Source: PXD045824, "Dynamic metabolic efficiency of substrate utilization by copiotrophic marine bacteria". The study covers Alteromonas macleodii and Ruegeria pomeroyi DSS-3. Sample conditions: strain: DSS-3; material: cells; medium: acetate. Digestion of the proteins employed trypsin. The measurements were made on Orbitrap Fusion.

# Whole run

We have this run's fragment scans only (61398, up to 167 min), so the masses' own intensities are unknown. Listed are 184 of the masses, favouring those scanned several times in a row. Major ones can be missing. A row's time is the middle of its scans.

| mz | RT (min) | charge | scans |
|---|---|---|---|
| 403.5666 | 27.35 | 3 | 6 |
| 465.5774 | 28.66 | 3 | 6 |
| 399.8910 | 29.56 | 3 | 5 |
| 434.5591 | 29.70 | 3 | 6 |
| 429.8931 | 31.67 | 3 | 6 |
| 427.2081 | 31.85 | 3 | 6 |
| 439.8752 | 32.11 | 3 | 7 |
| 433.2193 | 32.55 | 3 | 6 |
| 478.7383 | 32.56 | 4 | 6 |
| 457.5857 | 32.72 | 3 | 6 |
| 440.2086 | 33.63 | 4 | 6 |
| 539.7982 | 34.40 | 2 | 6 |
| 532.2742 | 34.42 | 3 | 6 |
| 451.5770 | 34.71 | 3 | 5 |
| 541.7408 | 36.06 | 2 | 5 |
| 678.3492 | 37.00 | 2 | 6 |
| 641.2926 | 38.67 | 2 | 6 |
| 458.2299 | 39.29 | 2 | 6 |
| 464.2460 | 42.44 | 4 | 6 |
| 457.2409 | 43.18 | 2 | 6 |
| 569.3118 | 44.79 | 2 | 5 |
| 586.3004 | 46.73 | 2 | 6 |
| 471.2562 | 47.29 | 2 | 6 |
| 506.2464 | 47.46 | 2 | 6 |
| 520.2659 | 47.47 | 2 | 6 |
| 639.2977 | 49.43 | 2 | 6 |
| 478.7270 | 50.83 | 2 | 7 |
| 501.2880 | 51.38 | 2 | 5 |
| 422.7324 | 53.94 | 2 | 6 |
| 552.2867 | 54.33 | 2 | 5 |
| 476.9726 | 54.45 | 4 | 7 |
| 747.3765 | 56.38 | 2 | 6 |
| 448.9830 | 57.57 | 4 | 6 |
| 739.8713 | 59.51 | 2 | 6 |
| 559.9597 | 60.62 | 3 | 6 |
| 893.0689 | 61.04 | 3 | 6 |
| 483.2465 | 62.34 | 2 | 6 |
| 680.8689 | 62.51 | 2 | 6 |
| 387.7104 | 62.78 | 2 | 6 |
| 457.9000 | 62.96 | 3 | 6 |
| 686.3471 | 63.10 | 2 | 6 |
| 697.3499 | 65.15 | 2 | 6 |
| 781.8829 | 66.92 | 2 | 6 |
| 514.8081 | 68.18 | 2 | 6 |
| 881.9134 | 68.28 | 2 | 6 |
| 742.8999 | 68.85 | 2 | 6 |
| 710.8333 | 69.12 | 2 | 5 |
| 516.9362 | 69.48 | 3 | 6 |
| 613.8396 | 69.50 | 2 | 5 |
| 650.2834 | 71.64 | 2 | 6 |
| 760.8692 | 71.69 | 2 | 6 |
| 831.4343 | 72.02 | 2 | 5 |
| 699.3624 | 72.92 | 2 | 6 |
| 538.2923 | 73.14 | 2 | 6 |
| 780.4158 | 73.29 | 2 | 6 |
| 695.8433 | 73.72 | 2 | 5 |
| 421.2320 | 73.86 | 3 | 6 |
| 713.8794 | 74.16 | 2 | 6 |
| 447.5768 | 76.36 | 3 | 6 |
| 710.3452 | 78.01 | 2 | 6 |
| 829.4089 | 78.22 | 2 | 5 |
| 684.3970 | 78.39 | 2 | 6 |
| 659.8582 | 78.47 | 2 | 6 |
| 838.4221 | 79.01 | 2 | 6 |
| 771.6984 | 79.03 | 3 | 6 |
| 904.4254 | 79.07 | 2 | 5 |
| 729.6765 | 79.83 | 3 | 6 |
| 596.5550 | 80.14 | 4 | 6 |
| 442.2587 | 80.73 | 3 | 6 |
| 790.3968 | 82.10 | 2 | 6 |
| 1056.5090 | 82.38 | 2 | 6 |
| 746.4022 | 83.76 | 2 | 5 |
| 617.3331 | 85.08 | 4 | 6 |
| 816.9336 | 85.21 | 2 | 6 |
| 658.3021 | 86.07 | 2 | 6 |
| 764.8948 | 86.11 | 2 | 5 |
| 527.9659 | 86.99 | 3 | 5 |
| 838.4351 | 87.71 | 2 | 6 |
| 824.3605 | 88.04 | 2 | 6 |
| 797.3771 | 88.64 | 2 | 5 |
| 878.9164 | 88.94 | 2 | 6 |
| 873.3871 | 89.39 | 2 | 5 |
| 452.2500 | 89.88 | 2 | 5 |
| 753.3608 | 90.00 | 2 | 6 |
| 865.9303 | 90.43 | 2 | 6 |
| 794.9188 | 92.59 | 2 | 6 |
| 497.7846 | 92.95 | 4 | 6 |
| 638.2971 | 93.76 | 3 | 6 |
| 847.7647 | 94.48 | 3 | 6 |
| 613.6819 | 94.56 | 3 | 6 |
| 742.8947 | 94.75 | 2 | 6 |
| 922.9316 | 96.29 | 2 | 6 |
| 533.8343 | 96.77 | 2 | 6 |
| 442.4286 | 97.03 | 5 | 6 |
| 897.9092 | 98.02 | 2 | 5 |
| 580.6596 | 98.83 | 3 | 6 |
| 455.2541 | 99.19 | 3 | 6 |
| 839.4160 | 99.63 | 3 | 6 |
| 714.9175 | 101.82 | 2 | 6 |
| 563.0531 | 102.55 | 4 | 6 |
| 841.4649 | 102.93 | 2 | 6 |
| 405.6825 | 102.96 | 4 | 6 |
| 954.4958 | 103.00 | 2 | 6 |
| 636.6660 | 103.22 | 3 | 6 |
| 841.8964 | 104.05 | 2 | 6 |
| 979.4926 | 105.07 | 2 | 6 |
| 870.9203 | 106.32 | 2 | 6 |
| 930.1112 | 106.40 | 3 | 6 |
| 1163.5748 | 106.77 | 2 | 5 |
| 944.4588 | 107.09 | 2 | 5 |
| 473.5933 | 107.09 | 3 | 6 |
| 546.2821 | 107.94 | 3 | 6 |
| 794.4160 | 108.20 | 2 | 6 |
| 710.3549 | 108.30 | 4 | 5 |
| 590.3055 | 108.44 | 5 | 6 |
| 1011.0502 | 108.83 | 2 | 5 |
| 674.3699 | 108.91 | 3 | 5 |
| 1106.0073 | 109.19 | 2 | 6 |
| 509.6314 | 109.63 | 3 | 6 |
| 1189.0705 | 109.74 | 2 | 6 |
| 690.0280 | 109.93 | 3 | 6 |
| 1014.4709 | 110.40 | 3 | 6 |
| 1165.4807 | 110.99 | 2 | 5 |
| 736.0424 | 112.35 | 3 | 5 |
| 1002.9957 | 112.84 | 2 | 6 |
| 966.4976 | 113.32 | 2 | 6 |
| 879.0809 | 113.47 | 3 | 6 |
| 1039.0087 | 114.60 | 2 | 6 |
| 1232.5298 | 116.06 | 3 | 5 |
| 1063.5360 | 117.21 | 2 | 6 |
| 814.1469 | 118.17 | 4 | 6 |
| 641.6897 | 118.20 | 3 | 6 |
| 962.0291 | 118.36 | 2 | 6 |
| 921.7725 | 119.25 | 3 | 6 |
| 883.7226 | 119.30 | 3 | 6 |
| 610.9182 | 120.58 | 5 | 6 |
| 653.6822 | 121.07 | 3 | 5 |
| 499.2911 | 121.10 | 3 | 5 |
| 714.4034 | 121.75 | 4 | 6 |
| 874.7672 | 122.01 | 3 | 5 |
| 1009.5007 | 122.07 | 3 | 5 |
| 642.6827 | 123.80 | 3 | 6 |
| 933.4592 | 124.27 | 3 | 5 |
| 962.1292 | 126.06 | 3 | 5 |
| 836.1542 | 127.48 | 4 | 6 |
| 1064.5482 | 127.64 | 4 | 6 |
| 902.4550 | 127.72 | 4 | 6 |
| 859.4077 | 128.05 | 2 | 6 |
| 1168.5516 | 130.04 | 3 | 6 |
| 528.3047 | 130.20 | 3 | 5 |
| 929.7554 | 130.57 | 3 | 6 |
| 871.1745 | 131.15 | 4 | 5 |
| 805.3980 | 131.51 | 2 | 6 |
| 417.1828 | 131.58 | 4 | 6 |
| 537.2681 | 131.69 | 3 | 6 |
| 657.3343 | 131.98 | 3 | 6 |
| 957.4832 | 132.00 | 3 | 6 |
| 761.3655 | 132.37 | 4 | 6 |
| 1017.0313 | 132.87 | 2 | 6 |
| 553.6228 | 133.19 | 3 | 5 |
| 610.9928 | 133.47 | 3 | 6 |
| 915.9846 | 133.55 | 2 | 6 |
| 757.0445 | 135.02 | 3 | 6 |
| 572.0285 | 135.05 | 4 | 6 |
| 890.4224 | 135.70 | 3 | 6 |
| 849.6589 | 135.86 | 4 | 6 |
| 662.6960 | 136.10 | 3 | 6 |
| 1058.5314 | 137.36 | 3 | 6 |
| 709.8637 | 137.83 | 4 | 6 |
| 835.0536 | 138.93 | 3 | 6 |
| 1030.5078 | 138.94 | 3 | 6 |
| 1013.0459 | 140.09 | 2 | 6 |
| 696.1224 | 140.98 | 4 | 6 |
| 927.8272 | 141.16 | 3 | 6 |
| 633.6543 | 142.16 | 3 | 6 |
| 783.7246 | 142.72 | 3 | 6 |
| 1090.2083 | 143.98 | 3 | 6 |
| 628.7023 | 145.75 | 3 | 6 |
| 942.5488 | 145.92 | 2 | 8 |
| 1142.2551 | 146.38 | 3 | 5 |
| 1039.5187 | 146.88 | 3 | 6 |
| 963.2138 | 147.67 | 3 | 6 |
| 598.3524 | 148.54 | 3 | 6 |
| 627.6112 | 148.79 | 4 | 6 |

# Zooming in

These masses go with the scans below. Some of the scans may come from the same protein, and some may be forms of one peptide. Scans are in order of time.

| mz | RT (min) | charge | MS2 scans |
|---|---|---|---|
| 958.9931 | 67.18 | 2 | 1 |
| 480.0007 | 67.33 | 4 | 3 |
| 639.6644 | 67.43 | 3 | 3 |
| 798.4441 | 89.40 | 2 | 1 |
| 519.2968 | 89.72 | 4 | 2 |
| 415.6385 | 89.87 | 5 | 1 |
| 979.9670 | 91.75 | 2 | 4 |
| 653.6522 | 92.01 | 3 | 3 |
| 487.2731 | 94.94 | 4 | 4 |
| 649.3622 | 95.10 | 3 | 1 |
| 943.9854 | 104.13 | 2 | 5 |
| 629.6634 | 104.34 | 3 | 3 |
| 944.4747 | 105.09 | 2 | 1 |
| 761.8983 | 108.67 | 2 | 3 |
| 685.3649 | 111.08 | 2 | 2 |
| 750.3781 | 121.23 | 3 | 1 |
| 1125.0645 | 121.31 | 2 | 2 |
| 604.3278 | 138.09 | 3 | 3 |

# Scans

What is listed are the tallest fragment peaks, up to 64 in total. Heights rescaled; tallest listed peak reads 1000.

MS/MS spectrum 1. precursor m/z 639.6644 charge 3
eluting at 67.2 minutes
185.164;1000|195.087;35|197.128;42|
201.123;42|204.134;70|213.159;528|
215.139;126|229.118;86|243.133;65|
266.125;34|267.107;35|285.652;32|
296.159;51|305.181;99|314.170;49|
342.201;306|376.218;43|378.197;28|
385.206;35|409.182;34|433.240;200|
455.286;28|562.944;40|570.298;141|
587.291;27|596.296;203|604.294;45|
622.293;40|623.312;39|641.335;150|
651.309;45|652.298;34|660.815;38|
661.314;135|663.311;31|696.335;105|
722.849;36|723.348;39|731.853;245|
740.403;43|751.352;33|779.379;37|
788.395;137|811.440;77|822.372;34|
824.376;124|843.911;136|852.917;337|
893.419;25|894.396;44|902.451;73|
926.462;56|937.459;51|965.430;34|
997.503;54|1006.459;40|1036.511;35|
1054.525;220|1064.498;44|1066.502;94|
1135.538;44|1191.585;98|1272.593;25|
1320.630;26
Call: LVEIAAEHGADAVAHGATGK
Confidence: secure, 99%
Protein: Argininosuccinate synthase (argG, Q5LWG3)
Assignments: a(2) at 185.164, int(HG) at 195.087, int(VE-28) at 201.123, y(2) at 204.134, b(2) at 213.159, int(EI-28) at 215.139, int(VE) at 229.118, int(EI) at 243.133, int(HGA) at 266.125, int(EH) at 267.107, y(6)(2+) at 285.652, int(EIA-18) at 296.159, y(3) at 305.181, int(EIA) at 314.170, b(3) at 342.201, y(4) at 376.218, int(EIAA) at 385.206, int(AAEH) at 409.182, y(5) at 433.240, b(4) at 455.286, y(6) at 570.298, y(13)-18(2+) at 587.291, y(13)(2+) at 596.296, y(7) at 641.335, y(14)-17(2+) at 652.298, y(14)(2+) at 660.815, y(15)(2+) at 696.335, y(16)-18(2+) at 722.849, y(16)-18(2+) isotope at 723.348, y(16)(2+) at 731.853, y(8) at 740.403, y(17)(2+) at 788.395, y(9) at 811.440, y(18)-18(2+) at 843.911, y(18)(2+) at 852.917, y(19)(2+) at 902.451, y(10) at 926.462, y(11) at 997.503, y(12)-18 at 1036.511, y(12) at 1054.525, y(13) at 1191.585, y(14) at 1320.630

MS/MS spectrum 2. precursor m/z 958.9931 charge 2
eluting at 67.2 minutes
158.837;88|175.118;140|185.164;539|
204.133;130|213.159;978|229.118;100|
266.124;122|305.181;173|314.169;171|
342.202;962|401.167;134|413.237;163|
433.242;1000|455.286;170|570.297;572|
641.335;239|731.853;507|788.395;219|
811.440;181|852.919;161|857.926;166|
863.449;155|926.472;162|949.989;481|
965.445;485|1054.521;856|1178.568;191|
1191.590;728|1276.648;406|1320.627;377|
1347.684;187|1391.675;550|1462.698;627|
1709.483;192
The same neutral mass as scan 1, in a different charge state and at about the same time. The peaks in common include that scan's y(9), y(10), y(12), y(13), y(14), y(16)(2+), y(17)(2+) and y(18)(2+).
Call: LVEIAAEHGADAVAHGATGK
Confidence: secure, 99%
Protein: Argininosuccinate synthase (argG, Q5LWG3)
Assignments: a(2) at 185.164, y(2) at 204.133, b(2) at 213.159, int(VE) at 229.118, int(HGA) at 266.124, y(3) at 305.181, int(EIA) at 314.169, b(3) at 342.202, int(VEIA) at 413.237, y(5) at 433.242, b(4) at 455.286, y(6) at 570.297, y(7) at 641.335, y(16)(2+) at 731.853, y(17)(2+) at 788.395, y(9) at 811.440, y(18)(2+) at 852.919, b(8) at 863.449, y(10) at 926.472, p-18(2+) at 949.989, y(12) at 1054.521, y(13) at 1191.590, b(13) at 1276.648, y(14) at 1320.627, b(14) at 1347.684, y(15) at 1391.675, y(16) at 1462.698

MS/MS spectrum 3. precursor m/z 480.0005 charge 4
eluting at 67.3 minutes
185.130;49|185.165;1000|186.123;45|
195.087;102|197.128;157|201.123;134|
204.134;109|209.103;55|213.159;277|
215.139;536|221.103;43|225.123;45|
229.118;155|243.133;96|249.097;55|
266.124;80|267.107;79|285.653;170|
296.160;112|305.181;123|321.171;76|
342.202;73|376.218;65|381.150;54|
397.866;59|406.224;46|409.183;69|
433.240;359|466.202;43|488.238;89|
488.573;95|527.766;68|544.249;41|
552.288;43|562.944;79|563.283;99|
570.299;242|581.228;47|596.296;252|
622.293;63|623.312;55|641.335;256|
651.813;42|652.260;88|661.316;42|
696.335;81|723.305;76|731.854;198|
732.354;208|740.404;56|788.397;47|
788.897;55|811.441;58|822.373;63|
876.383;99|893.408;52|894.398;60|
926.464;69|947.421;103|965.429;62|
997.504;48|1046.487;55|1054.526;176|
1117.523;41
The same neutral mass as scan 2, in a different charge state and at about the same time. Recurring here: scan 2's y(5), y(6), y(7), y(9), y(10), y(12), y(16)(2+) and y(17)(2+).
Call: LVEIAAEHGADAVAHGATGK
Confidence: secure, 99%
Protein: Argininosuccinate synthase (argG, Q5LWG3)
Assignments: int(IA) at 185.130, a(2) at 185.165, y(2)-18 at 186.123, int(HG) at 195.087, int(VE-28) at 201.123, y(2) at 204.134, int(AH) at 209.103, b(2) at 213.159, int(EI-28) at 215.139, int(EI-18) at 225.123, int(VE) at 229.118, int(EI) at 243.133, int(EH-18) at 249.097, int(HGA) at 266.124, int(EH) at 267.107, y(6)(2+) at 285.653, y(3) at 305.181, y(7)(2+) at 321.171, b(3) at 342.202, y(4) at 376.218, int(HGAD) at 381.150, y(13)(3+) at 397.866, y(9)(2+) at 406.224, int(AAEH) at 409.183, y(5) at 433.240, y(16)(3+) at 488.238, y(16)(3+) isotope at 488.573, y(12)(2+) at 527.766, y(6)-18 at 552.288, y(6) at 570.299, y(13)(2+) at 596.296, y(7) at 641.335, y(14)-18(2+) at 651.813, y(15)(2+) at 696.335, y(16)(2+) at 731.854, y(16)(2+) isotope at 732.354, y(8) at 740.404, y(17)(2+) at 788.397, y(17)(2+) isotope at 788.897, y(9) at 811.441, y(10) at 926.464, y(11) at 997.504, y(12) at 1054.526

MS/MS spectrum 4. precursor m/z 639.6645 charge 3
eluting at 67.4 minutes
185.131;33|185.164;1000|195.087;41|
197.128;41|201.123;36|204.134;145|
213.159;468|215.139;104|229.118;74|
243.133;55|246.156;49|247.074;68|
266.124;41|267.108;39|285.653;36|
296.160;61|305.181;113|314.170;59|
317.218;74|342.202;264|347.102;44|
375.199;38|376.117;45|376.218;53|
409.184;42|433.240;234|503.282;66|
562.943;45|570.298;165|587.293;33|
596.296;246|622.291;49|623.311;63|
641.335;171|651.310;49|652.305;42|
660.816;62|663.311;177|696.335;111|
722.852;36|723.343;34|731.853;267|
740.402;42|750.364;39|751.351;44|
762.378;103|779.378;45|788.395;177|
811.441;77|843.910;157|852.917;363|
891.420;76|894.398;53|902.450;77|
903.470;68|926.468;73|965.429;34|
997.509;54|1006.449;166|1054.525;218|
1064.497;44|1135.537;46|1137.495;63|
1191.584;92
Same neutral mass as scan 2, in a different charge state and at about the same time. Shared peaks include scan 2's y(7), y(9), y(10), y(12), y(13), y(16)(2+), y(17)(2+) and y(18)(2+).
Call: LVEIAAEHGADAVAHGATGK
Confidence: secure, 99%
Protein: Argininosuccinate synthase (argG, Q5LWG3)
Assignments: a(2) at 185.164, int(HG) at 195.087, int(VE-28) at 201.123, y(2) at 204.134, b(2) at 213.159, int(EI-28) at 215.139, int(VE) at 229.118, int(EI) at 243.133, int(HGA) at 266.124, int(EH) at 267.108, y(6)(2+) at 285.653, int(EIA-18) at 296.160, y(3) at 305.181, int(EIA) at 314.170, b(3) at 342.202, y(4) at 376.218, int(AAEH) at 409.184, y(5) at 433.240, y(6) at 570.298, y(13)-18(2+) at 587.293, y(13)(2+) at 596.296, y(7) at 641.335, y(14)-17(2+) at 652.305, y(14)(2+) at 660.816, y(15)(2+) at 696.335, y(16)-18(2+) at 722.852, y(16)-17(2+) at 723.343, y(16)(2+) at 731.853, y(8) at 740.402, b(16)-18(2+) at 762.378, y(17)(2+) at 788.395, y(9) at 811.441, y(18)-18(2+) at 843.910, y(18)(2+) at 852.917, y(19)(2+) at 902.450, y(10) at 926.468, y(11) at 997.509, y(12) at 1054.525, y(13) at 1191.584

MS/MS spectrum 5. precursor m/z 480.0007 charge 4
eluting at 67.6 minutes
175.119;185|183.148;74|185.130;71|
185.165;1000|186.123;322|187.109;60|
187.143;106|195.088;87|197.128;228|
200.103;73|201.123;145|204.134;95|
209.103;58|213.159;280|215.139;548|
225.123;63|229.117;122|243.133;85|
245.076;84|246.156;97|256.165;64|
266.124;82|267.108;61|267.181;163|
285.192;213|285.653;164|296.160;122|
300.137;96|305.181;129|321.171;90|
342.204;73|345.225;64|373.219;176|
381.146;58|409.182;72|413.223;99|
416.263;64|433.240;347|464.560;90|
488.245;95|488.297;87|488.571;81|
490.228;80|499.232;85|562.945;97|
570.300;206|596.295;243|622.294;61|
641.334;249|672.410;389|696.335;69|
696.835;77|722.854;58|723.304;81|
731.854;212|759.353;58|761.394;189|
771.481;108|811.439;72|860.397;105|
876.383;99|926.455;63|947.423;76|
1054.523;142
The same precursor as scan 3 and at about the same time. The peaks in common include scan 3's y(6)(2+), y(7), y(7)(2+), y(9), y(12), y(13)(2+), y(15)(2+) and y(16)(2+).
Call: LVEIAAEHGADAVAHGATGK
Confidence: secure, 99%
Protein: Argininosuccinate synthase (argG, Q5LWG3)
Assignments: int(IA) at 185.130, a(2) at 185.165, y(2)-18 at 186.123, y(2)-17 at 187.109, int(HG) at 195.088, int(VE-28) at 201.123, y(2) at 204.134, int(AH) at 209.103, b(2) at 213.159, int(EI-28) at 215.139, int(EI-18) at 225.123, int(VE) at 229.117, int(EI) at 243.133, int(IAA) at 256.165, int(HGA) at 266.124, int(EH) at 267.108, y(6)(2+) at 285.653, y(3) at 305.181, y(7)(2+) at 321.171, b(3) at 342.204, int(AAEH) at 409.182, y(5) at 433.240, y(15)(3+) at 464.560, y(6) at 570.300, y(13)(2+) at 596.295, y(7) at 641.334, y(15)(2+) at 696.335, y(15)(2+) isotope at 696.835, y(16)-18(2+) at 722.854, y(16)(2+) at 731.854, y(9) at 811.439, y(12) at 1054.523

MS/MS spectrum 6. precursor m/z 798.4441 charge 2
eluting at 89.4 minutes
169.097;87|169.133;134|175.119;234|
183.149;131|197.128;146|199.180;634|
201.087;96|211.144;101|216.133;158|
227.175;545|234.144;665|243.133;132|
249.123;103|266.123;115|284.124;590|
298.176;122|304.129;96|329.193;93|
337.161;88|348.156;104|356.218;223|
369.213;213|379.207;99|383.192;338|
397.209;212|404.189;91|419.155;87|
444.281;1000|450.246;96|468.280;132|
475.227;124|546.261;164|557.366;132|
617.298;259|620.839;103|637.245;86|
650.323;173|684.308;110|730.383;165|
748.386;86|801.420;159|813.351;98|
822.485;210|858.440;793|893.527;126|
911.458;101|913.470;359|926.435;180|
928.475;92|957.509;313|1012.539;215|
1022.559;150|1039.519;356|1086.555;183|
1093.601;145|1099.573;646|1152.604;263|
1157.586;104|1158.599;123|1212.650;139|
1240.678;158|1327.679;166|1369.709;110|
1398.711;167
Call: LLEFAEAHQIPISK
Confidence: secure, 99%
Protein: Argininosuccinate synthase (argG, Q5LWG3)
Assignments: a(2) at 199.180, y(2)-18 at 216.133, b(2) at 227.175, y(2) at 234.144, int(PIS) at 298.176, int(AHQ) at 337.161, int(EFA) at 348.156, b(3) at 356.218, int(HQI) at 379.207, y(4) at 444.281, int(AHQI) at 450.246, y(5) at 557.366, y(11)(2+) at 620.839, y(7) at 822.485, y(8) at 893.527, b(8) at 911.458, y(9) at 1022.559, b(9) at 1039.519, y(10) at 1093.601, b(10) at 1152.604, y(11) at 1240.678, y(12) at 1369.709
Probable co-eluting peptide: ADYSAEVGALAAAGGDR, charge 2, m/z 797.38; its peaks: y(1) at 175.119, y(4) at 404.189, y(5) at 475.227, y(6) at 546.261, y(7) at 617.298, b(6) at 637.245, y(8) at 730.383, y(9) at 801.420, y(10) at 858.440, y(11) at 957.509, y(12) at 1086.555, y(13) at 1157.586

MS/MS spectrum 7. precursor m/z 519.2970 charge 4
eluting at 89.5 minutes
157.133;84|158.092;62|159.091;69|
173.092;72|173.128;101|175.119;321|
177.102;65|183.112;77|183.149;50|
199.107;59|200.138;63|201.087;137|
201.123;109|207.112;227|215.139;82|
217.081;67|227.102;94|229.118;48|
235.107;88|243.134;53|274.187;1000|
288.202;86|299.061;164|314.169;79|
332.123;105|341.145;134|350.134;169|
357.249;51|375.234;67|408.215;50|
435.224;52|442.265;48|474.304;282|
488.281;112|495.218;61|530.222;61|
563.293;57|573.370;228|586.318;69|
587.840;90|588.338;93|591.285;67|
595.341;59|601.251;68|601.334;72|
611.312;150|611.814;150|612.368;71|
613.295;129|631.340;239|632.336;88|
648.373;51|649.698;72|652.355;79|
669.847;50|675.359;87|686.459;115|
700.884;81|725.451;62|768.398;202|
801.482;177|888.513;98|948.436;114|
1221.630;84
Call: KAELLGIKPENIHIEDVR
Confidence: secure, 99%
Protein: Argininosuccinate synthase (argG, Q5LWG3)
Assignments: y(1)-17 at 158.092, y(1) at 175.119, b(2)-17 at 183.112, b(2) at 200.138, y(2) at 274.187, int(AEL) at 314.169, int(PEN) at 341.145, b(4) at 442.265, int(HIED) at 495.218, b(11)-18(2+) at 588.338, int(PENIH) at 591.285, b(6)-17 at 595.341, y(10)(2+) at 611.312, y(10)(2+) isotope at 611.814, b(6) at 612.368, y(5) at 631.340, y(11)(2+) at 675.359, b(7) at 725.451, y(6) at 768.398, y(10) at 1221.630

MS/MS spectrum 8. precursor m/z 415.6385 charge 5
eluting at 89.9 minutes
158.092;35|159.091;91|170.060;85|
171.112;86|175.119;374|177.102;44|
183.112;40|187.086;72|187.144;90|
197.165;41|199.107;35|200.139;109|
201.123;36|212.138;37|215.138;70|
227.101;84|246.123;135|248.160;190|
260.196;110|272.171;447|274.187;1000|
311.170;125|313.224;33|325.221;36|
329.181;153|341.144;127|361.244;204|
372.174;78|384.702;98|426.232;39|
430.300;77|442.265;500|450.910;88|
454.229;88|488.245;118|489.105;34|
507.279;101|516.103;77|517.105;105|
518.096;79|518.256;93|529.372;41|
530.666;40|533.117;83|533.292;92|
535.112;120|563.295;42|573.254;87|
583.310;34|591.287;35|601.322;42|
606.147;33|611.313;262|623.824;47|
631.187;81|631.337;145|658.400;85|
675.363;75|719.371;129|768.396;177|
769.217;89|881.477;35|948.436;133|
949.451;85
Same neutral mass as scan 7, at another charge and at about the same time. Shared peaks include scan 7's b(2), b(4), y(1), y(2), y(5), y(6), y(10)(2+) and y(11)(2+).
Call: KAELLGIKPENIHIEDVR
Confidence: secure, 99%
Protein: Argininosuccinate synthase (argG, Q5LWG3)
Assignments: y(1)-17 at 158.092, int(LG) at 171.112, y(1) at 175.119, b(2)-17 at 183.112, int(PE-28) at 199.107, b(2) at 200.139, int(PE) at 227.101, y(2) at 274.187, b(3)-18 at 311.170, b(3) at 329.181, int(PEN) at 341.144, y(6)(2+) at 384.702, b(4) at 442.265, int(PENI) at 454.229, y(13)(3+) at 507.279, y(4) at 518.256, int(PENIH) at 591.287, y(10)(2+) at 611.313, y(5) at 631.337, y(11)(2+) at 675.363, y(6) at 768.396, y(7) at 881.477

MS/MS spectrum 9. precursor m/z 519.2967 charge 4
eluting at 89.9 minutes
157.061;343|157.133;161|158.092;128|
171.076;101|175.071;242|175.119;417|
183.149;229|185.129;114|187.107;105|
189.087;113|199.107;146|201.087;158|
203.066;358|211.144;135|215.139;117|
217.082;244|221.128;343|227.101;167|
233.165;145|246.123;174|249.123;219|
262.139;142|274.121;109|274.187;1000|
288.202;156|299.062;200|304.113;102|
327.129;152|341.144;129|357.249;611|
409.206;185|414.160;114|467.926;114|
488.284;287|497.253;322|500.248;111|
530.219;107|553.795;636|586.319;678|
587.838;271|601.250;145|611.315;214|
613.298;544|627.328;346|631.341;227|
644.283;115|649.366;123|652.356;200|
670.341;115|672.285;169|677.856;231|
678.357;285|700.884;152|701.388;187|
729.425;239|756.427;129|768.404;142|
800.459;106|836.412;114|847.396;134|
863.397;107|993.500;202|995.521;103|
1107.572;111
Same precursor as scan 7 and at about the same time. The peaks in common include that scan's y(1), y(2), y(5), y(6) and y(10)(2+).
Call: KAELLGIKPENIHIEDVR
Confidence: probable, 90%
Protein: Argininosuccinate synthase (argG, Q5LWG3)
Assignments: y(1)-17 at 158.092, y(1) at 175.119, y(2) at 274.187, y(4)-18 at 500.248, y(10)(2+) at 611.315, y(5) at 631.341, y(17)(3+) at 649.366, y(6) at 768.404, y(8) at 995.521

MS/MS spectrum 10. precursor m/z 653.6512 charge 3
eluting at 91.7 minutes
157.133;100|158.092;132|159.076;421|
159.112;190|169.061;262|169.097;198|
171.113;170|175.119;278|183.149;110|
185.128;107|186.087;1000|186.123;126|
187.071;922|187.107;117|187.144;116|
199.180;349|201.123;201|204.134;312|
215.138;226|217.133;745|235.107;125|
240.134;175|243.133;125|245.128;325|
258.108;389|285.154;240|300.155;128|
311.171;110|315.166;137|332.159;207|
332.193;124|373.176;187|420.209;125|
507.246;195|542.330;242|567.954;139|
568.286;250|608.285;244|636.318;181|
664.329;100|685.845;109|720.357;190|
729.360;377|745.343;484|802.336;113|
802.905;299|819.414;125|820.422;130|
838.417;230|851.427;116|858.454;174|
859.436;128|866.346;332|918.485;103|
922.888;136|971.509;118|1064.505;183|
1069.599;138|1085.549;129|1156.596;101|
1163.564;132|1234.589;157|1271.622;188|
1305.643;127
Call: GEAPFSVDANLLHTSSEGK
Confidence: secure, 99%
Protein: Argininosuccinate synthase (argG, Q5LWG3)
Assignments: a(2) at 159.076, b(2)-18 at 169.061, y(2)-18 at 186.123, b(2) at 187.071, y(2)-17 at 187.107, y(2) at 204.134, b(3) at 258.108, y(3)-18 at 315.166, int(PFS) at 332.159, y(7)(2+) at 373.176, y(4) at 420.209, y(5) at 507.246, y(16)(3+) at 567.954, y(16)(3+) isotope at 568.286, y(6) at 608.285, y(12)(2+) at 636.318, y(13)(2+) at 685.845, y(14)-18(2+) at 720.357, y(14)(2+) at 729.360, y(7) at 745.343, y(15)(2+) at 802.905, y(16)(2+) at 851.427, y(9) at 971.509, y(10) at 1085.549, y(11) at 1156.596, y(12) at 1271.622

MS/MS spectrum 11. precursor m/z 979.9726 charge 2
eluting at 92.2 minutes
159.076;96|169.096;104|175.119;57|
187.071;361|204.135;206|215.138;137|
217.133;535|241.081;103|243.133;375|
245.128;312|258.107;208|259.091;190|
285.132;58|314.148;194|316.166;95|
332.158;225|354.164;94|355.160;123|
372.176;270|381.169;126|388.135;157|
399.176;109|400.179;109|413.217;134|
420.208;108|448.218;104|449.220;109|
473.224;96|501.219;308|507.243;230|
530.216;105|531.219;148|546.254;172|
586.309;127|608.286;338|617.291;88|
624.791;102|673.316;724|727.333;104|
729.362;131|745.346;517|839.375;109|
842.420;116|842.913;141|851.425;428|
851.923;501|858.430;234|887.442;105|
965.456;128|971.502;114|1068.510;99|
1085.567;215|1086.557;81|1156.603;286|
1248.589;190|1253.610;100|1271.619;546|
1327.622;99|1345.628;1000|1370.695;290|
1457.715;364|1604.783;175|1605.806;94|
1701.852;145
The same neutral mass as scan 10, in a different charge state and at about the same time. Recurring here: that scan's y(6), y(7), y(9), y(10), y(11), y(12), y(14)(2+) and y(16)(2+).
Call: GEAPFSVDANLLHTSSEGK
Confidence: secure, 99%
Protein: Argininosuccinate synthase (argG, Q5LWG3)
Assignments: a(2) at 159.076, int(AP) at 169.096, b(2) at 187.071, y(2) at 204.135, int(PF-28) at 217.133, int(PF) at 245.128, b(3) at 258.107, int(PFS-18) at 314.148, int(APF) at 316.166, int(PFS) at 332.158, b(4) at 355.160, int(VDAN) at 400.179, y(4) at 420.208, y(5) at 507.243, int(PFSVD) at 546.254, y(6) at 608.286, int(PFSVDA) at 617.291, y(7)-18 at 727.333, y(14)(2+) at 729.362, y(7) at 745.346, y(16)-18(2+) at 842.420, y(16)-17(2+) at 842.913, y(16)(2+) at 851.425, y(16)(2+) isotope at 851.923, y(8) at 858.430, y(9) at 971.502, y(10) at 1085.567, y(11) at 1156.603, y(12)-18 at 1253.610, y(12) at 1271.619, y(13) at 1370.695, y(14) at 1457.715, y(15) at 1604.783, y(16) at 1701.852
Probable co-eluting peptide: LEEELPPADTDELTQMK, charge 2, m/z 979.97; its peaks: b(2) at 243.133, b(3) at 372.176, b(4) at 501.219, y(8) at 965.456, y(12) at 1345.628

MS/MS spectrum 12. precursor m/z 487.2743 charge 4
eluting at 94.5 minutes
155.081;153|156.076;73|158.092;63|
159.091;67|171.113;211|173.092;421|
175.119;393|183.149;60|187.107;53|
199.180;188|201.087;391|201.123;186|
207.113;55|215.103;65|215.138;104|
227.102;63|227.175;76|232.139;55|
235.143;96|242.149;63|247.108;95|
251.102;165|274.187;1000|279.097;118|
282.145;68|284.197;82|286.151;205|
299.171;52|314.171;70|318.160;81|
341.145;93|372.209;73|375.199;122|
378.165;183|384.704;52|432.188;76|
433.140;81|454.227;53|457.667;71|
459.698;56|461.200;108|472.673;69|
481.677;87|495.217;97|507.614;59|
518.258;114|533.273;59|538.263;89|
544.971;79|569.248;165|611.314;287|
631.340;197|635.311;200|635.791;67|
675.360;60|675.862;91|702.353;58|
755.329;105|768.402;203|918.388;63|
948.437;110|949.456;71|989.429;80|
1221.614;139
Against scan 8, this peptide measures about 128.09 Da lighter. Recurring here: that scan's y(1), y(2), y(4), y(5), y(6), y(6)(2+), y(10)(2+) and y(11)(2+). Moved by the same mass: scan 8's b(3) to 201.087 (b(2) here), b(4) to 314.171 (b(3) here).
Call: AELLGIKPENIHIEDVR
Confidence: secure, 99%
Protein: Argininosuccinate synthase (argG, Q5LWG3)
Assignments: y(1)-17 at 158.092, int(LG) at 171.113, a(2) at 173.092, y(1) at 175.119, int(DV-28) at 187.107, int(LL-28) at 199.180, b(2) at 201.087, int(DV) at 215.103, int(PE) at 227.102, int(LL) at 227.175, y(2) at 274.187, int(LLG) at 284.197, b(3) at 314.171, int(PEN) at 341.145, y(6)(2+) at 384.704, int(PENI) at 454.227, int(HIED) at 495.217, y(4) at 518.258, y(14)(3+) at 544.971, y(10)(2+) at 611.314, y(5) at 631.340, y(11)(2+) at 675.360, y(11)(2+) isotope at 675.862, y(6) at 768.402, y(10) at 1221.614

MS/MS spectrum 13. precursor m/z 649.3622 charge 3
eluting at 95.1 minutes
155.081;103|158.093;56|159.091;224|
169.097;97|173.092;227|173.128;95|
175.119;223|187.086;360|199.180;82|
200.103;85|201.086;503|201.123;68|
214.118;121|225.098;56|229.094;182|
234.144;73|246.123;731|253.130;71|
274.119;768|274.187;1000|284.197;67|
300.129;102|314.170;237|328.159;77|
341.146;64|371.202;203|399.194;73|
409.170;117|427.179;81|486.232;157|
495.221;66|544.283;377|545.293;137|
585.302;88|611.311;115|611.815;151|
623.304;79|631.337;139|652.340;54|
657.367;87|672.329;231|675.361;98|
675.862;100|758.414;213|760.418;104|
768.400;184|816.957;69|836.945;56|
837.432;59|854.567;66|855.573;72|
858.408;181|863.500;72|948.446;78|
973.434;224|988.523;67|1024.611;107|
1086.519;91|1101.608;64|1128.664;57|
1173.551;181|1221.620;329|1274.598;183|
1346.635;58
The same neutral mass as scan 12, at another charge. The peaks in common include scan 12's b(3), y(1), y(2), y(5), y(6), y(10), y(10)(2+) and y(11)(2+).
Call: AELLGIKPENIHIEDVR
Confidence: secure, 99%
Protein: Argininosuccinate synthase (argG, Q5LWG3)
Assignments: y(1)-17 at 158.093, a(2) at 173.092, y(1) at 175.119, b(2) at 201.086, y(2) at 274.187, int(LLG) at 284.197, b(3) at 314.170, int(PEN) at 341.146, y(3)-18 at 371.202, int(HIED) at 495.221, y(10)(2+) at 611.311, y(10)(2+) isotope at 611.815, y(5) at 631.337, y(11)(2+) at 675.361, y(11)(2+) isotope at 675.862, y(13)(2+) at 760.418, y(6) at 768.400, y(14)(2+) at 816.957, b(15)(2+) at 836.945, y(10) at 1221.620
Probable co-eluting peptide: SWVNNATSLDWSVDHSK, charge 3, m/z 649.31; its peaks: y(2) at 234.144, b(2) at 274.119, y(4) at 486.232, y(5) at 585.302, y(6) at 672.329, y(7) at 858.408, y(8) at 973.434, y(9) at 1086.519, y(10) at 1173.551, y(11) at 1274.598

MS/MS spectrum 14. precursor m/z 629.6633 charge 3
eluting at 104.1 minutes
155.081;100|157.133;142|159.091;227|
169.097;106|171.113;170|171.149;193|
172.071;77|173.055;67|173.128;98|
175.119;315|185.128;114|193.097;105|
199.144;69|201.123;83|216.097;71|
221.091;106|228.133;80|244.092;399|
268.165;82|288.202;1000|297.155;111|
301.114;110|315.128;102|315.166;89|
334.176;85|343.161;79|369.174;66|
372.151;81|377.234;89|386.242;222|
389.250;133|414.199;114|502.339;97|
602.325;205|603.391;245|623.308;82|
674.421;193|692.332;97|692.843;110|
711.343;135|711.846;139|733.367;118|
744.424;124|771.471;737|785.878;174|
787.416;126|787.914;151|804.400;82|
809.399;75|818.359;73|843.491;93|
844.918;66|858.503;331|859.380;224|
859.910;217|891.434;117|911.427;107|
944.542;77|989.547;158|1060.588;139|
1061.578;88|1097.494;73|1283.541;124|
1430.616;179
Call: GDAVAINGEAMSPATILTR
Confidence: probable, 90%
Protein: Argininosuccinate synthase (argG, Q5LWG3)
Assignments: b(2) at 173.055, y(1) at 175.119, a(3) at 216.097, b(3) at 244.092, int(NGE) at 301.114, a(4) at 315.166, b(4) at 343.161, int(NGEA) at 372.151, y(7)-18(2+) at 377.234, y(7)(2+) at 386.242, y(3) at 389.250, b(5) at 414.199, y(4) at 502.339, y(5) at 603.391, b(7)-18 at 623.308, y(6) at 674.421, y(7) at 771.471, y(8) at 858.503, y(9) at 989.547, y(10) at 1060.588
Probable co-eluting peptide: LHSGDLSVWSAMGEQIR, charge 3, m/z 629.31; its peaks: y(2) at 288.202, y(5) at 602.325, y(6) at 733.367, y(7) at 804.400, y(8) at 891.434

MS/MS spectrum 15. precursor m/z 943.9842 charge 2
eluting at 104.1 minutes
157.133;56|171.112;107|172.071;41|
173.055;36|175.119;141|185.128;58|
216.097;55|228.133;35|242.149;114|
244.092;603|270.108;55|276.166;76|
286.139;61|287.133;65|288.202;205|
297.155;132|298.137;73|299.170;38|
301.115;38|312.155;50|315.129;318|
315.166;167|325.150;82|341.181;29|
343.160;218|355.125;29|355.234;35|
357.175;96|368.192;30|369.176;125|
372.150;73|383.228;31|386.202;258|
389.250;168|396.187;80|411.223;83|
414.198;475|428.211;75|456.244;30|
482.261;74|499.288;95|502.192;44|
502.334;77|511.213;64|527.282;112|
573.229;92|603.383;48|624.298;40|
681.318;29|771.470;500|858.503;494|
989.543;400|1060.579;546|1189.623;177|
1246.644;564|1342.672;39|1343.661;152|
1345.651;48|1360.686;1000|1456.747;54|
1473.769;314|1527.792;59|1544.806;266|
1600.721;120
Same neutral mass as scan 14, in a different charge state and at about the same time. Recurring here: that scan's y(1), y(3), y(4), y(5), y(7), y(8), y(9) and y(10).
Call: GDAVAINGEAMSPATILTR
Confidence: secure, 99%
Protein: Argininosuccinate synthase (argG, Q5LWG3)
Assignments: int(AI-28) at 157.133, int(AV) at 171.112, int(NG) at 172.071, b(2) at 173.055, y(1) at 175.119, int(AI) at 185.128, a(3) at 216.097, int(IN) at 228.133, int(AVA) at 242.149, b(3) at 244.092, y(2) at 276.166, int(DAV) at 286.139, int(AIN) at 299.170, int(NGE) at 301.115, a(4) at 315.166, b(4)-18 at 325.150, b(4) at 343.160, int(AVAI) at 355.234, int(DAVA) at 357.175, int(NGEA) at 372.150, int(PATI) at 383.228, a(5) at 386.202, y(3) at 389.250, b(5)-18 at 396.187, b(5) at 414.198, a(6) at 499.288, y(4) at 502.334, b(6) at 527.282, y(5) at 603.383, b(7)-17 at 624.298, b(8)-17 at 681.318, y(7) at 771.470, y(8) at 858.503, y(9) at 989.543, y(10) at 1060.579, y(11) at 1189.623, y(12) at 1246.644, y(13)-18 at 1342.672, y(13)-17 at 1343.661, y(13) at 1360.686, y(14)-17 at 1456.747, y(14) at 1473.769, y(15)-17 at 1527.792, y(15) at 1544.806

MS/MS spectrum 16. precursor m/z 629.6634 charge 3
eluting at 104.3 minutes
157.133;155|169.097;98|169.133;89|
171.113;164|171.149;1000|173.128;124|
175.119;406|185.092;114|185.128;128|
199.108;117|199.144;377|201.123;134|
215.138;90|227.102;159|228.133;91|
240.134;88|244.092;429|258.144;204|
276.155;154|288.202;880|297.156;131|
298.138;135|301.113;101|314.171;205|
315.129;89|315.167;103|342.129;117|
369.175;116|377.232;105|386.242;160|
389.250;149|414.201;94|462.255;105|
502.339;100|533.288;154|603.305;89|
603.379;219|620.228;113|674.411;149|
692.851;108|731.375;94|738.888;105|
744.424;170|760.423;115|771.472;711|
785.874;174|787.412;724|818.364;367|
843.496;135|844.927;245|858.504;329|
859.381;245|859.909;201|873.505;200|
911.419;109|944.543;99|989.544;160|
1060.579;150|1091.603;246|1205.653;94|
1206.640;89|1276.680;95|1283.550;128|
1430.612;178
The same precursor as scan 14 and at about the same time. Recurring here: that scan's y(3), y(4), y(5), y(7), y(7)(2+), y(8), y(9) and y(10).
Call: GDAVAINGEAMSPATILTR
Confidence: probable, 90%
Protein: Argininosuccinate synthase (argG, Q5LWG3)
Assignments: y(1) at 175.119, b(3) at 244.092, int(NGE) at 301.113, y(7)-18(2+) at 377.232, y(7)(2+) at 386.242, y(3) at 389.250, b(5) at 414.201, y(4) at 502.339, y(5) at 603.379, y(7) at 771.472, y(8) at 858.504, y(9) at 989.544, y(10) at 1060.579

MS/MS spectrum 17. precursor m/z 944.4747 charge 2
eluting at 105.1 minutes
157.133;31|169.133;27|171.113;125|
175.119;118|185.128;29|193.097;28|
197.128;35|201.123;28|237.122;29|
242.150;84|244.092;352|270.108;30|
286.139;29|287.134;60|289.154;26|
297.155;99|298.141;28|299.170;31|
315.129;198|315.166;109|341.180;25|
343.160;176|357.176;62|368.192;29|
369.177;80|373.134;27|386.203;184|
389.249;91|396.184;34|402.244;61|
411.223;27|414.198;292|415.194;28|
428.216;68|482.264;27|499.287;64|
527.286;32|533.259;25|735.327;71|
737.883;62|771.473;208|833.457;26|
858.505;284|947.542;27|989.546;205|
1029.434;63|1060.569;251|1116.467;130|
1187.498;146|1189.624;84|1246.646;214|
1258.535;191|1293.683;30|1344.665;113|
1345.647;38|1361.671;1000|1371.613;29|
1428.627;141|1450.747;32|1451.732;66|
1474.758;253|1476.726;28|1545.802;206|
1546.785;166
Compared with scan 16, the neutral mass is about 0.97 Da heavier. The peaks in common include that scan's b(3), b(5), y(1), y(3), y(7), y(8) and y(9).
Call: GDAVAIN[Deamidated]GEAMSPATILTR
Confidence: secure, 99%
Protein: Argininosuccinate synthase (argG, Q5LWG3)
Assignments: int(AI-28) at 157.133, int(AV) at 171.113, y(1) at 175.119, int(AI) at 185.128, int(AVA) at 242.150, b(3) at 244.092, int(DAV) at 286.139, a(4) at 315.166, b(4) at 343.160, int(DAVA) at 357.176, int(N[Deamidated]GEA) at 373.134, a(5) at 386.203, y(3) at 389.249, b(5)-18 at 396.184, b(5) at 414.198, a(6) at 499.287, b(6) at 527.286, y(14)(2+) at 737.883, y(7) at 771.473, y(8) at 858.505, y(9) at 989.546, y(11) at 1189.624, y(12) at 1246.646, y(13) at 1361.671, y(14) at 1474.758, y(15) at 1545.802

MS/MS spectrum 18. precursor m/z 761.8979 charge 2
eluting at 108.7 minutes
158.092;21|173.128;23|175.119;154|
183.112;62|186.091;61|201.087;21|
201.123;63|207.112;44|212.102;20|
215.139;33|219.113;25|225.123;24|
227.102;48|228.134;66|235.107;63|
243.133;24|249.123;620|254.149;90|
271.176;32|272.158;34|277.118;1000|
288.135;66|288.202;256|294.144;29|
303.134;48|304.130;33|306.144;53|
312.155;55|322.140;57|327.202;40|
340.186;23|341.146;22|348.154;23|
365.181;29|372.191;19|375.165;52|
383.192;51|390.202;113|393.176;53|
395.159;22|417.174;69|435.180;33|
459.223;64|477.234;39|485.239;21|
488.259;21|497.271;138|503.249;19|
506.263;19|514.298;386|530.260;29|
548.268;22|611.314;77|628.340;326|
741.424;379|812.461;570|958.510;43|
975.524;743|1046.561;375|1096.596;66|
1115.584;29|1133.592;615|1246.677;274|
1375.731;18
Call: FELSAYALNPEIR
Confidence: secure, 99%
Protein: Argininosuccinate synthase (argG, Q5LWG3)
Assignments: y(1)-17 at 158.092, int(LS-28) at 173.128, y(1) at 175.119, int(LS-18) at 183.112, int(LS) at 201.123, int(AY-28) at 207.112, int(NP) at 212.102, int(EL-28) at 215.139, int(EL-18) at 225.123, int(PE) at 227.102, int(LN) at 228.134, int(AY) at 235.107, int(EL) at 243.133, a(2) at 249.123, int(LSA-18) at 254.149, y(2)-17 at 271.176, int(LSA) at 272.158, b(2) at 277.118, y(2) at 288.202, int(SAY-18) at 304.130, int(AYA) at 306.144, int(SAY) at 322.140, int(PEI) at 340.186, int(NPE) at 341.146, b(3)-18 at 372.191, b(3) at 390.202, int(SAYA) at 393.176, b(4)-18 at 459.223, b(4) at 477.234, y(4)-17 at 497.271, y(4) at 514.298, b(5)-18 at 530.260, b(5) at 548.268, y(5)-17 at 611.314, y(5) at 628.340, y(6) at 741.424, y(7) at 812.461, y(8) at 975.524, y(9) at 1046.561, y(10)-18 at 1115.584, y(10) at 1133.592, y(11) at 1246.677, y(12) at 1375.731

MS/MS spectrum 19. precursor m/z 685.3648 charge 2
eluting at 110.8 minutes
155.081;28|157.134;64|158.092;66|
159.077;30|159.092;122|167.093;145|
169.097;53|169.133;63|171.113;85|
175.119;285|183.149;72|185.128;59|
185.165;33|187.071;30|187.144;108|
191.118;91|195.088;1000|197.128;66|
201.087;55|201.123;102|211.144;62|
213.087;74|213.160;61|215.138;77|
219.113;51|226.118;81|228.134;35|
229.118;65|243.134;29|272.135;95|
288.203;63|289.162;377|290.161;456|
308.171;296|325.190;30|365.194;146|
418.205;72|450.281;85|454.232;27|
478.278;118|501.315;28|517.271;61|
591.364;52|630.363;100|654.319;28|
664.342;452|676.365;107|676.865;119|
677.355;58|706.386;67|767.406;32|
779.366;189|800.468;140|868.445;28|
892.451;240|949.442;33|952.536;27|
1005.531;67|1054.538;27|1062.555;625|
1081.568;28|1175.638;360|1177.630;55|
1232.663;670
Call: HGIGLLDFVENR
Confidence: secure, 99%
Protein: Argininosuccinate synthase (argG, Q5LWG3)
Assignments: y(1)-17 at 158.092, a(2) at 167.093, int(GI) at 171.113, y(1) at 175.119, b(2) at 195.088, int(LD-28) at 201.123, int(GIG) at 228.134, int(LD) at 229.118, y(2)-17 at 272.135, y(2) at 289.162, b(3)-18 at 290.161, b(3) at 308.171, b(4) at 365.194, y(3) at 418.205, a(5) at 450.281, b(5) at 478.278, y(4) at 517.271, b(6) at 591.364, y(5) at 664.342, p-18(2+) at 676.365, p-18(2+) isotope at 676.865, b(7) at 706.386, y(6) at 779.366, y(7) at 892.451, b(9) at 952.536, y(8) at 1005.531, y(9) at 1062.555, b(10) at 1081.568, y(10) at 1175.638, y(11) at 1232.663

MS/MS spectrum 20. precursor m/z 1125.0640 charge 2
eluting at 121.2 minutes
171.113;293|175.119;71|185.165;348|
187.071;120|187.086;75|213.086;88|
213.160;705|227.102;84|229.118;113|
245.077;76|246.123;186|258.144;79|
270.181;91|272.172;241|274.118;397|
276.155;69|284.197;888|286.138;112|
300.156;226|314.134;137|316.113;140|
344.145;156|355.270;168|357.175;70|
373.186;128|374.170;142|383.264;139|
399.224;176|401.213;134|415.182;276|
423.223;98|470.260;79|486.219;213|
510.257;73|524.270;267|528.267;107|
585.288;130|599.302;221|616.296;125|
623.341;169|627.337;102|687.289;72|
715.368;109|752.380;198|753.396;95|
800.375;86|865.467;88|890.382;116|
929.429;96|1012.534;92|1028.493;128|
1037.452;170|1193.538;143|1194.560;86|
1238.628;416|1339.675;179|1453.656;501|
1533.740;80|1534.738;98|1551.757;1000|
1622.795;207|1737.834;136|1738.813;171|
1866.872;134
Call: IVAVEDAPDTPEFIEVTFEK
Confidence: secure, 99%
Protein: Argininosuccinate synthase (argG, Q5LWG3)
Assignments: int(VA) at 171.113, a(2) at 185.165, int(DA) at 187.071, int(PD) at 213.086, b(2) at 213.160, int(PE) at 227.102, int(VE) at 229.118, int(ED) at 245.077, y(2)-18 at 258.144, int(VAV) at 270.181, y(2) at 276.155, b(3) at 284.197, int(AVE) at 300.156, int(PDT) at 314.134, int(EDA) at 316.113, int(VED) at 344.145, a(4) at 355.270, int(PEF) at 374.170, b(4) at 383.264, int(VAVE) at 399.224, int(AVED) at 415.182, y(3) at 423.223, y(4) at 524.270, int(PEFIE) at 616.296, y(5) at 623.341, b(6) at 627.337, int(PEFIEV) at 715.368, y(6) at 752.380, y(7) at 865.467, y(8) at 1012.534, y(10) at 1238.628, y(11) at 1339.675, y(13)-18 at 1533.740, y(13)-17 at 1534.738, y(13) at 1551.757, y(14) at 1622.795, y(15) at 1737.834, y(16) at 1866.872

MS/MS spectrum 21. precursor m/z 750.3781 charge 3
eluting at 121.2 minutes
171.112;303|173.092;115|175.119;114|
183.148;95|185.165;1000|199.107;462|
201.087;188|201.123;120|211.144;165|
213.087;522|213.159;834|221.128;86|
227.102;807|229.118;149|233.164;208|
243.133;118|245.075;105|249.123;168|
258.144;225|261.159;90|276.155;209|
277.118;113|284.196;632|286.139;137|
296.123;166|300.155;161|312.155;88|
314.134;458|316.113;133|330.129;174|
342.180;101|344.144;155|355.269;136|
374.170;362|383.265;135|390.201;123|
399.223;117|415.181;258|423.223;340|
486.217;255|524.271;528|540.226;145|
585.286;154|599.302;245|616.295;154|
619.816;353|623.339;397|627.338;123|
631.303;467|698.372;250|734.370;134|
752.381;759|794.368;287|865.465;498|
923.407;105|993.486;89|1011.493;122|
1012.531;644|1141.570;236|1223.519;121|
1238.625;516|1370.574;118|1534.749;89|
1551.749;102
The same neutral mass as scan 20, at another charge and at about the same time. The peaks in common include that scan's y(3), y(4), y(5), y(6), y(7), y(8), y(10) and y(13).
Call: IVAVEDAPDTPEFIEVTFEK
Confidence: secure, 99%
Protein: Argininosuccinate synthase (argG, Q5LWG3)
Assignments: int(VA) at 171.112, a(2) at 185.165, int(TP) at 199.107, int(VT) at 201.123, int(PD) at 213.087, b(2) at 213.159, int(TF-28) at 221.128, int(PE) at 227.102, int(VE) at 229.118, int(FI-28) at 233.164, int(IE) at 243.133, int(ED) at 245.075, int(TF) at 249.123, y(2)-18 at 258.144, int(FI) at 261.159, y(2) at 276.155, int(EF) at 277.118, b(3) at 284.196, int(PDT-18) at 296.123, int(AVE) at 300.155, int(PDT) at 314.134, int(EDA) at 316.113, int(VED) at 344.144, a(4) at 355.269, int(PEF) at 374.170, b(4) at 383.265, int(EFI) at 390.201, int(VAVE) at 399.223, int(AVED) at 415.181, y(3) at 423.223, y(4) at 524.271, int(PDTPE) at 540.226, int(PEFIE) at 616.295, y(10)(2+) at 619.816, y(5) at 623.339, b(6) at 627.338, b(7) at 698.372, y(6)-18 at 734.370, y(6) at 752.381, y(7) at 865.465, b(10)-18 at 993.486, b(10) at 1011.493, y(8) at 1012.531, y(9) at 1141.570, y(10) at 1238.625, y(13) at 1551.749

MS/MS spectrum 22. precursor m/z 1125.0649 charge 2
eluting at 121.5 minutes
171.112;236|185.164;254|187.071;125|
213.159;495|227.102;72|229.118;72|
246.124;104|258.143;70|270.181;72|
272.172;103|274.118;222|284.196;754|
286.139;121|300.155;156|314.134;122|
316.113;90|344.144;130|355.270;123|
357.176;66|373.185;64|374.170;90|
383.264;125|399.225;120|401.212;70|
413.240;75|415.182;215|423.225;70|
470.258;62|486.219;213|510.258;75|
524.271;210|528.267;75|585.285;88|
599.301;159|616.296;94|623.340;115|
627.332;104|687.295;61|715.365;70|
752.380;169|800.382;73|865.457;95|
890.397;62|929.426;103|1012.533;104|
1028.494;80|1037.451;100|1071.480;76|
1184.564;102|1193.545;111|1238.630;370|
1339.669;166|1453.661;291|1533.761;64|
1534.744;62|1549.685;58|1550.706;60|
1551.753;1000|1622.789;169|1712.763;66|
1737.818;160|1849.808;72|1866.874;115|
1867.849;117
The same precursor as scan 20 and at about the same time. Recurring here: scan 20's y(7), y(8), y(10), y(11), y(13), y(14), y(15) and y(16).
Call: IVAVEDAPDTPEFIEVTFEK
Confidence: secure, 99%
Protein: Argininosuccinate synthase (argG, Q5LWG3)
Assignments: int(VA) at 171.112, a(2) at 185.164, b(2) at 213.159, int(PE) at 227.102, int(VE) at 229.118, y(2)-18 at 258.143, int(VAV) at 270.181, b(3) at 284.196, int(AVE) at 300.155, int(PDT) at 314.134, int(EDA) at 316.113, int(VED) at 344.144, a(4) at 355.270, int(PEF) at 374.170, b(4) at 383.264, int(VAVE) at 399.225, int(AVED) at 415.182, y(3) at 423.225, y(4) at 524.271, int(PEFIE) at 616.296, y(5) at 623.340, b(6) at 627.332, int(PDTPEF) at 687.295, int(PEFIEV) at 715.365, y(6) at 752.380, y(7) at 865.457, y(8) at 1012.533, y(10) at 1238.630, y(11) at 1339.669, y(13) at 1551.753, y(14) at 1622.789, y(15) at 1737.818, y(16) at 1866.874
Probable co-eluting peptide: DAVAGSNMNEGGSYGIHYSYDLGGGASFEAGYR, charge 3, m/z 1124.82; its peaks: b(2) at 187.071, b(3) at 286.139, b(4) at 357.176, y(11) at 1071.480, y(12) at 1184.564, y(15) at 1549.685, y(17) at 1849.808

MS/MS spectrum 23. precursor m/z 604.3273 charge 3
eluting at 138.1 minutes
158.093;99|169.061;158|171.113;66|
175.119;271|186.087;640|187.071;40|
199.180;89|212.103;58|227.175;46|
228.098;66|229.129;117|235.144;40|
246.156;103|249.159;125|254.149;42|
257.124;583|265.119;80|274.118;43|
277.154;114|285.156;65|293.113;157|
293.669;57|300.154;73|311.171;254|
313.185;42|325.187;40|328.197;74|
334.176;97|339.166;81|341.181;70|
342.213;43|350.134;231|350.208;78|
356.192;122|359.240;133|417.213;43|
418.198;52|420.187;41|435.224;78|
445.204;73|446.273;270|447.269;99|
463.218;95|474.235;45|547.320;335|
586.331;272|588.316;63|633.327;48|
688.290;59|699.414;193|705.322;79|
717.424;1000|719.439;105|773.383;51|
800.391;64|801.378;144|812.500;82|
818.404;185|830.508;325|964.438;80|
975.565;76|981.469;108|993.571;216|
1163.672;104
Call: ANAVYEGLYLLGTSIAR
Confidence: secure, 99%
Protein: Argininosuccinate synthase (argG, Q5LWG3)
Assignments: a(2) at 158.093, b(2)-17 at 169.061, int(AV) at 171.113, y(1) at 175.119, b(2) at 186.087, int(EG) at 187.071, int(LL-28) at 199.180, int(LL) at 227.175, a(3) at 229.129, y(2) at 246.156, int(LY-28) at 249.159, b(3) at 257.124, int(YE-28) at 265.119, int(LY) at 277.154, int(NAV) at 285.156, int(YE) at 293.113, y(6)-18(2+) at 293.669, int(EGL) at 300.154, a(4) at 328.197, int(AVY) at 334.176, b(4)-17 at 339.166, y(3)-17 at 342.213, int(YEG) at 350.134, y(7)-18(2+) at 350.208, b(4) at 356.192, y(3) at 359.240, y(4) at 446.273, int(AVYE) at 463.218, y(5) at 547.320, y(6)-18 at 586.331, b(7)-17 at 688.290, y(7)-18 at 699.414, b(7) at 705.322, y(7) at 717.424, b(8)-18 at 800.391, b(8)-17 at 801.378, y(8)-18 at 812.500, b(8) at 818.404, y(8) at 830.508, b(9)-17 at 964.438, y(9)-18 at 975.565, b(9) at 981.469, y(9) at 993.571, y(11) at 1163.672

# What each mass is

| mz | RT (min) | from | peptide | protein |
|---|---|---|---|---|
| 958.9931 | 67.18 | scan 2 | LVEIAAEHGADAVAHGATGK | argG |
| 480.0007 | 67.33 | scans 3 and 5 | LVEIAAEHGADAVAHGATGK | argG |
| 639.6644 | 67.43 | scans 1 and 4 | LVEIAAEHGADAVAHGATGK | argG |
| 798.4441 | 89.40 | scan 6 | LLEFAEAHQIPISK | argG |
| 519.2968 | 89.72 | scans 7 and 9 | KAELLGIKPENIHIEDVR | argG |
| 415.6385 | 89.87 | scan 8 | KAELLGIKPENIHIEDVR | argG |
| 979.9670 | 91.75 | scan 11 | GEAPFSVDANLLHTSSEGK | argG |
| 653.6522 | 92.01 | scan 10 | GEAPFSVDANLLHTSSEGK | argG |
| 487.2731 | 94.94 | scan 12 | AELLGIKPENIHIEDVR | argG |
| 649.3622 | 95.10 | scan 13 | AELLGIKPENIHIEDVR | argG |
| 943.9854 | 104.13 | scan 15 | GDAVAINGEAMSPATILTR | argG |
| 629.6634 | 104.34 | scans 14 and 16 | GDAVAINGEAMSPATILTR | argG |
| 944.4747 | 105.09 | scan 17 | GDAVAIN[Deamidated]GEAMSPATILTR | argG |
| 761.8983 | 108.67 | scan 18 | FELSAYALNPEIR | argG |
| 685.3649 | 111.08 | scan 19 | HGIGLLDFVENR | argG |
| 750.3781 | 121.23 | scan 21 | IVAVEDAPDTPEFIEVTFEK | argG |
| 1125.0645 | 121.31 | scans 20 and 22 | IVAVEDAPDTPEFIEVTFEK | argG |
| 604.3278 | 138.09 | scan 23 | ANAVYEGLYLLGTSIAR | argG |

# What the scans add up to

- Scans 1, 2, 3, 4, 5, 6, 7, 8, 9, 10, 11, 12, 13, 14, 15, 16, 17, 18, 19, 20, 21, 22 and 23: 10 peptides of Argininosuccinate synthase (argG, Q5LWG3). These scans cover residues 51-68, 82-98, 105-124, 131-143, 159-172, 176-194, 211-249 and 257-268 of its 409 residues.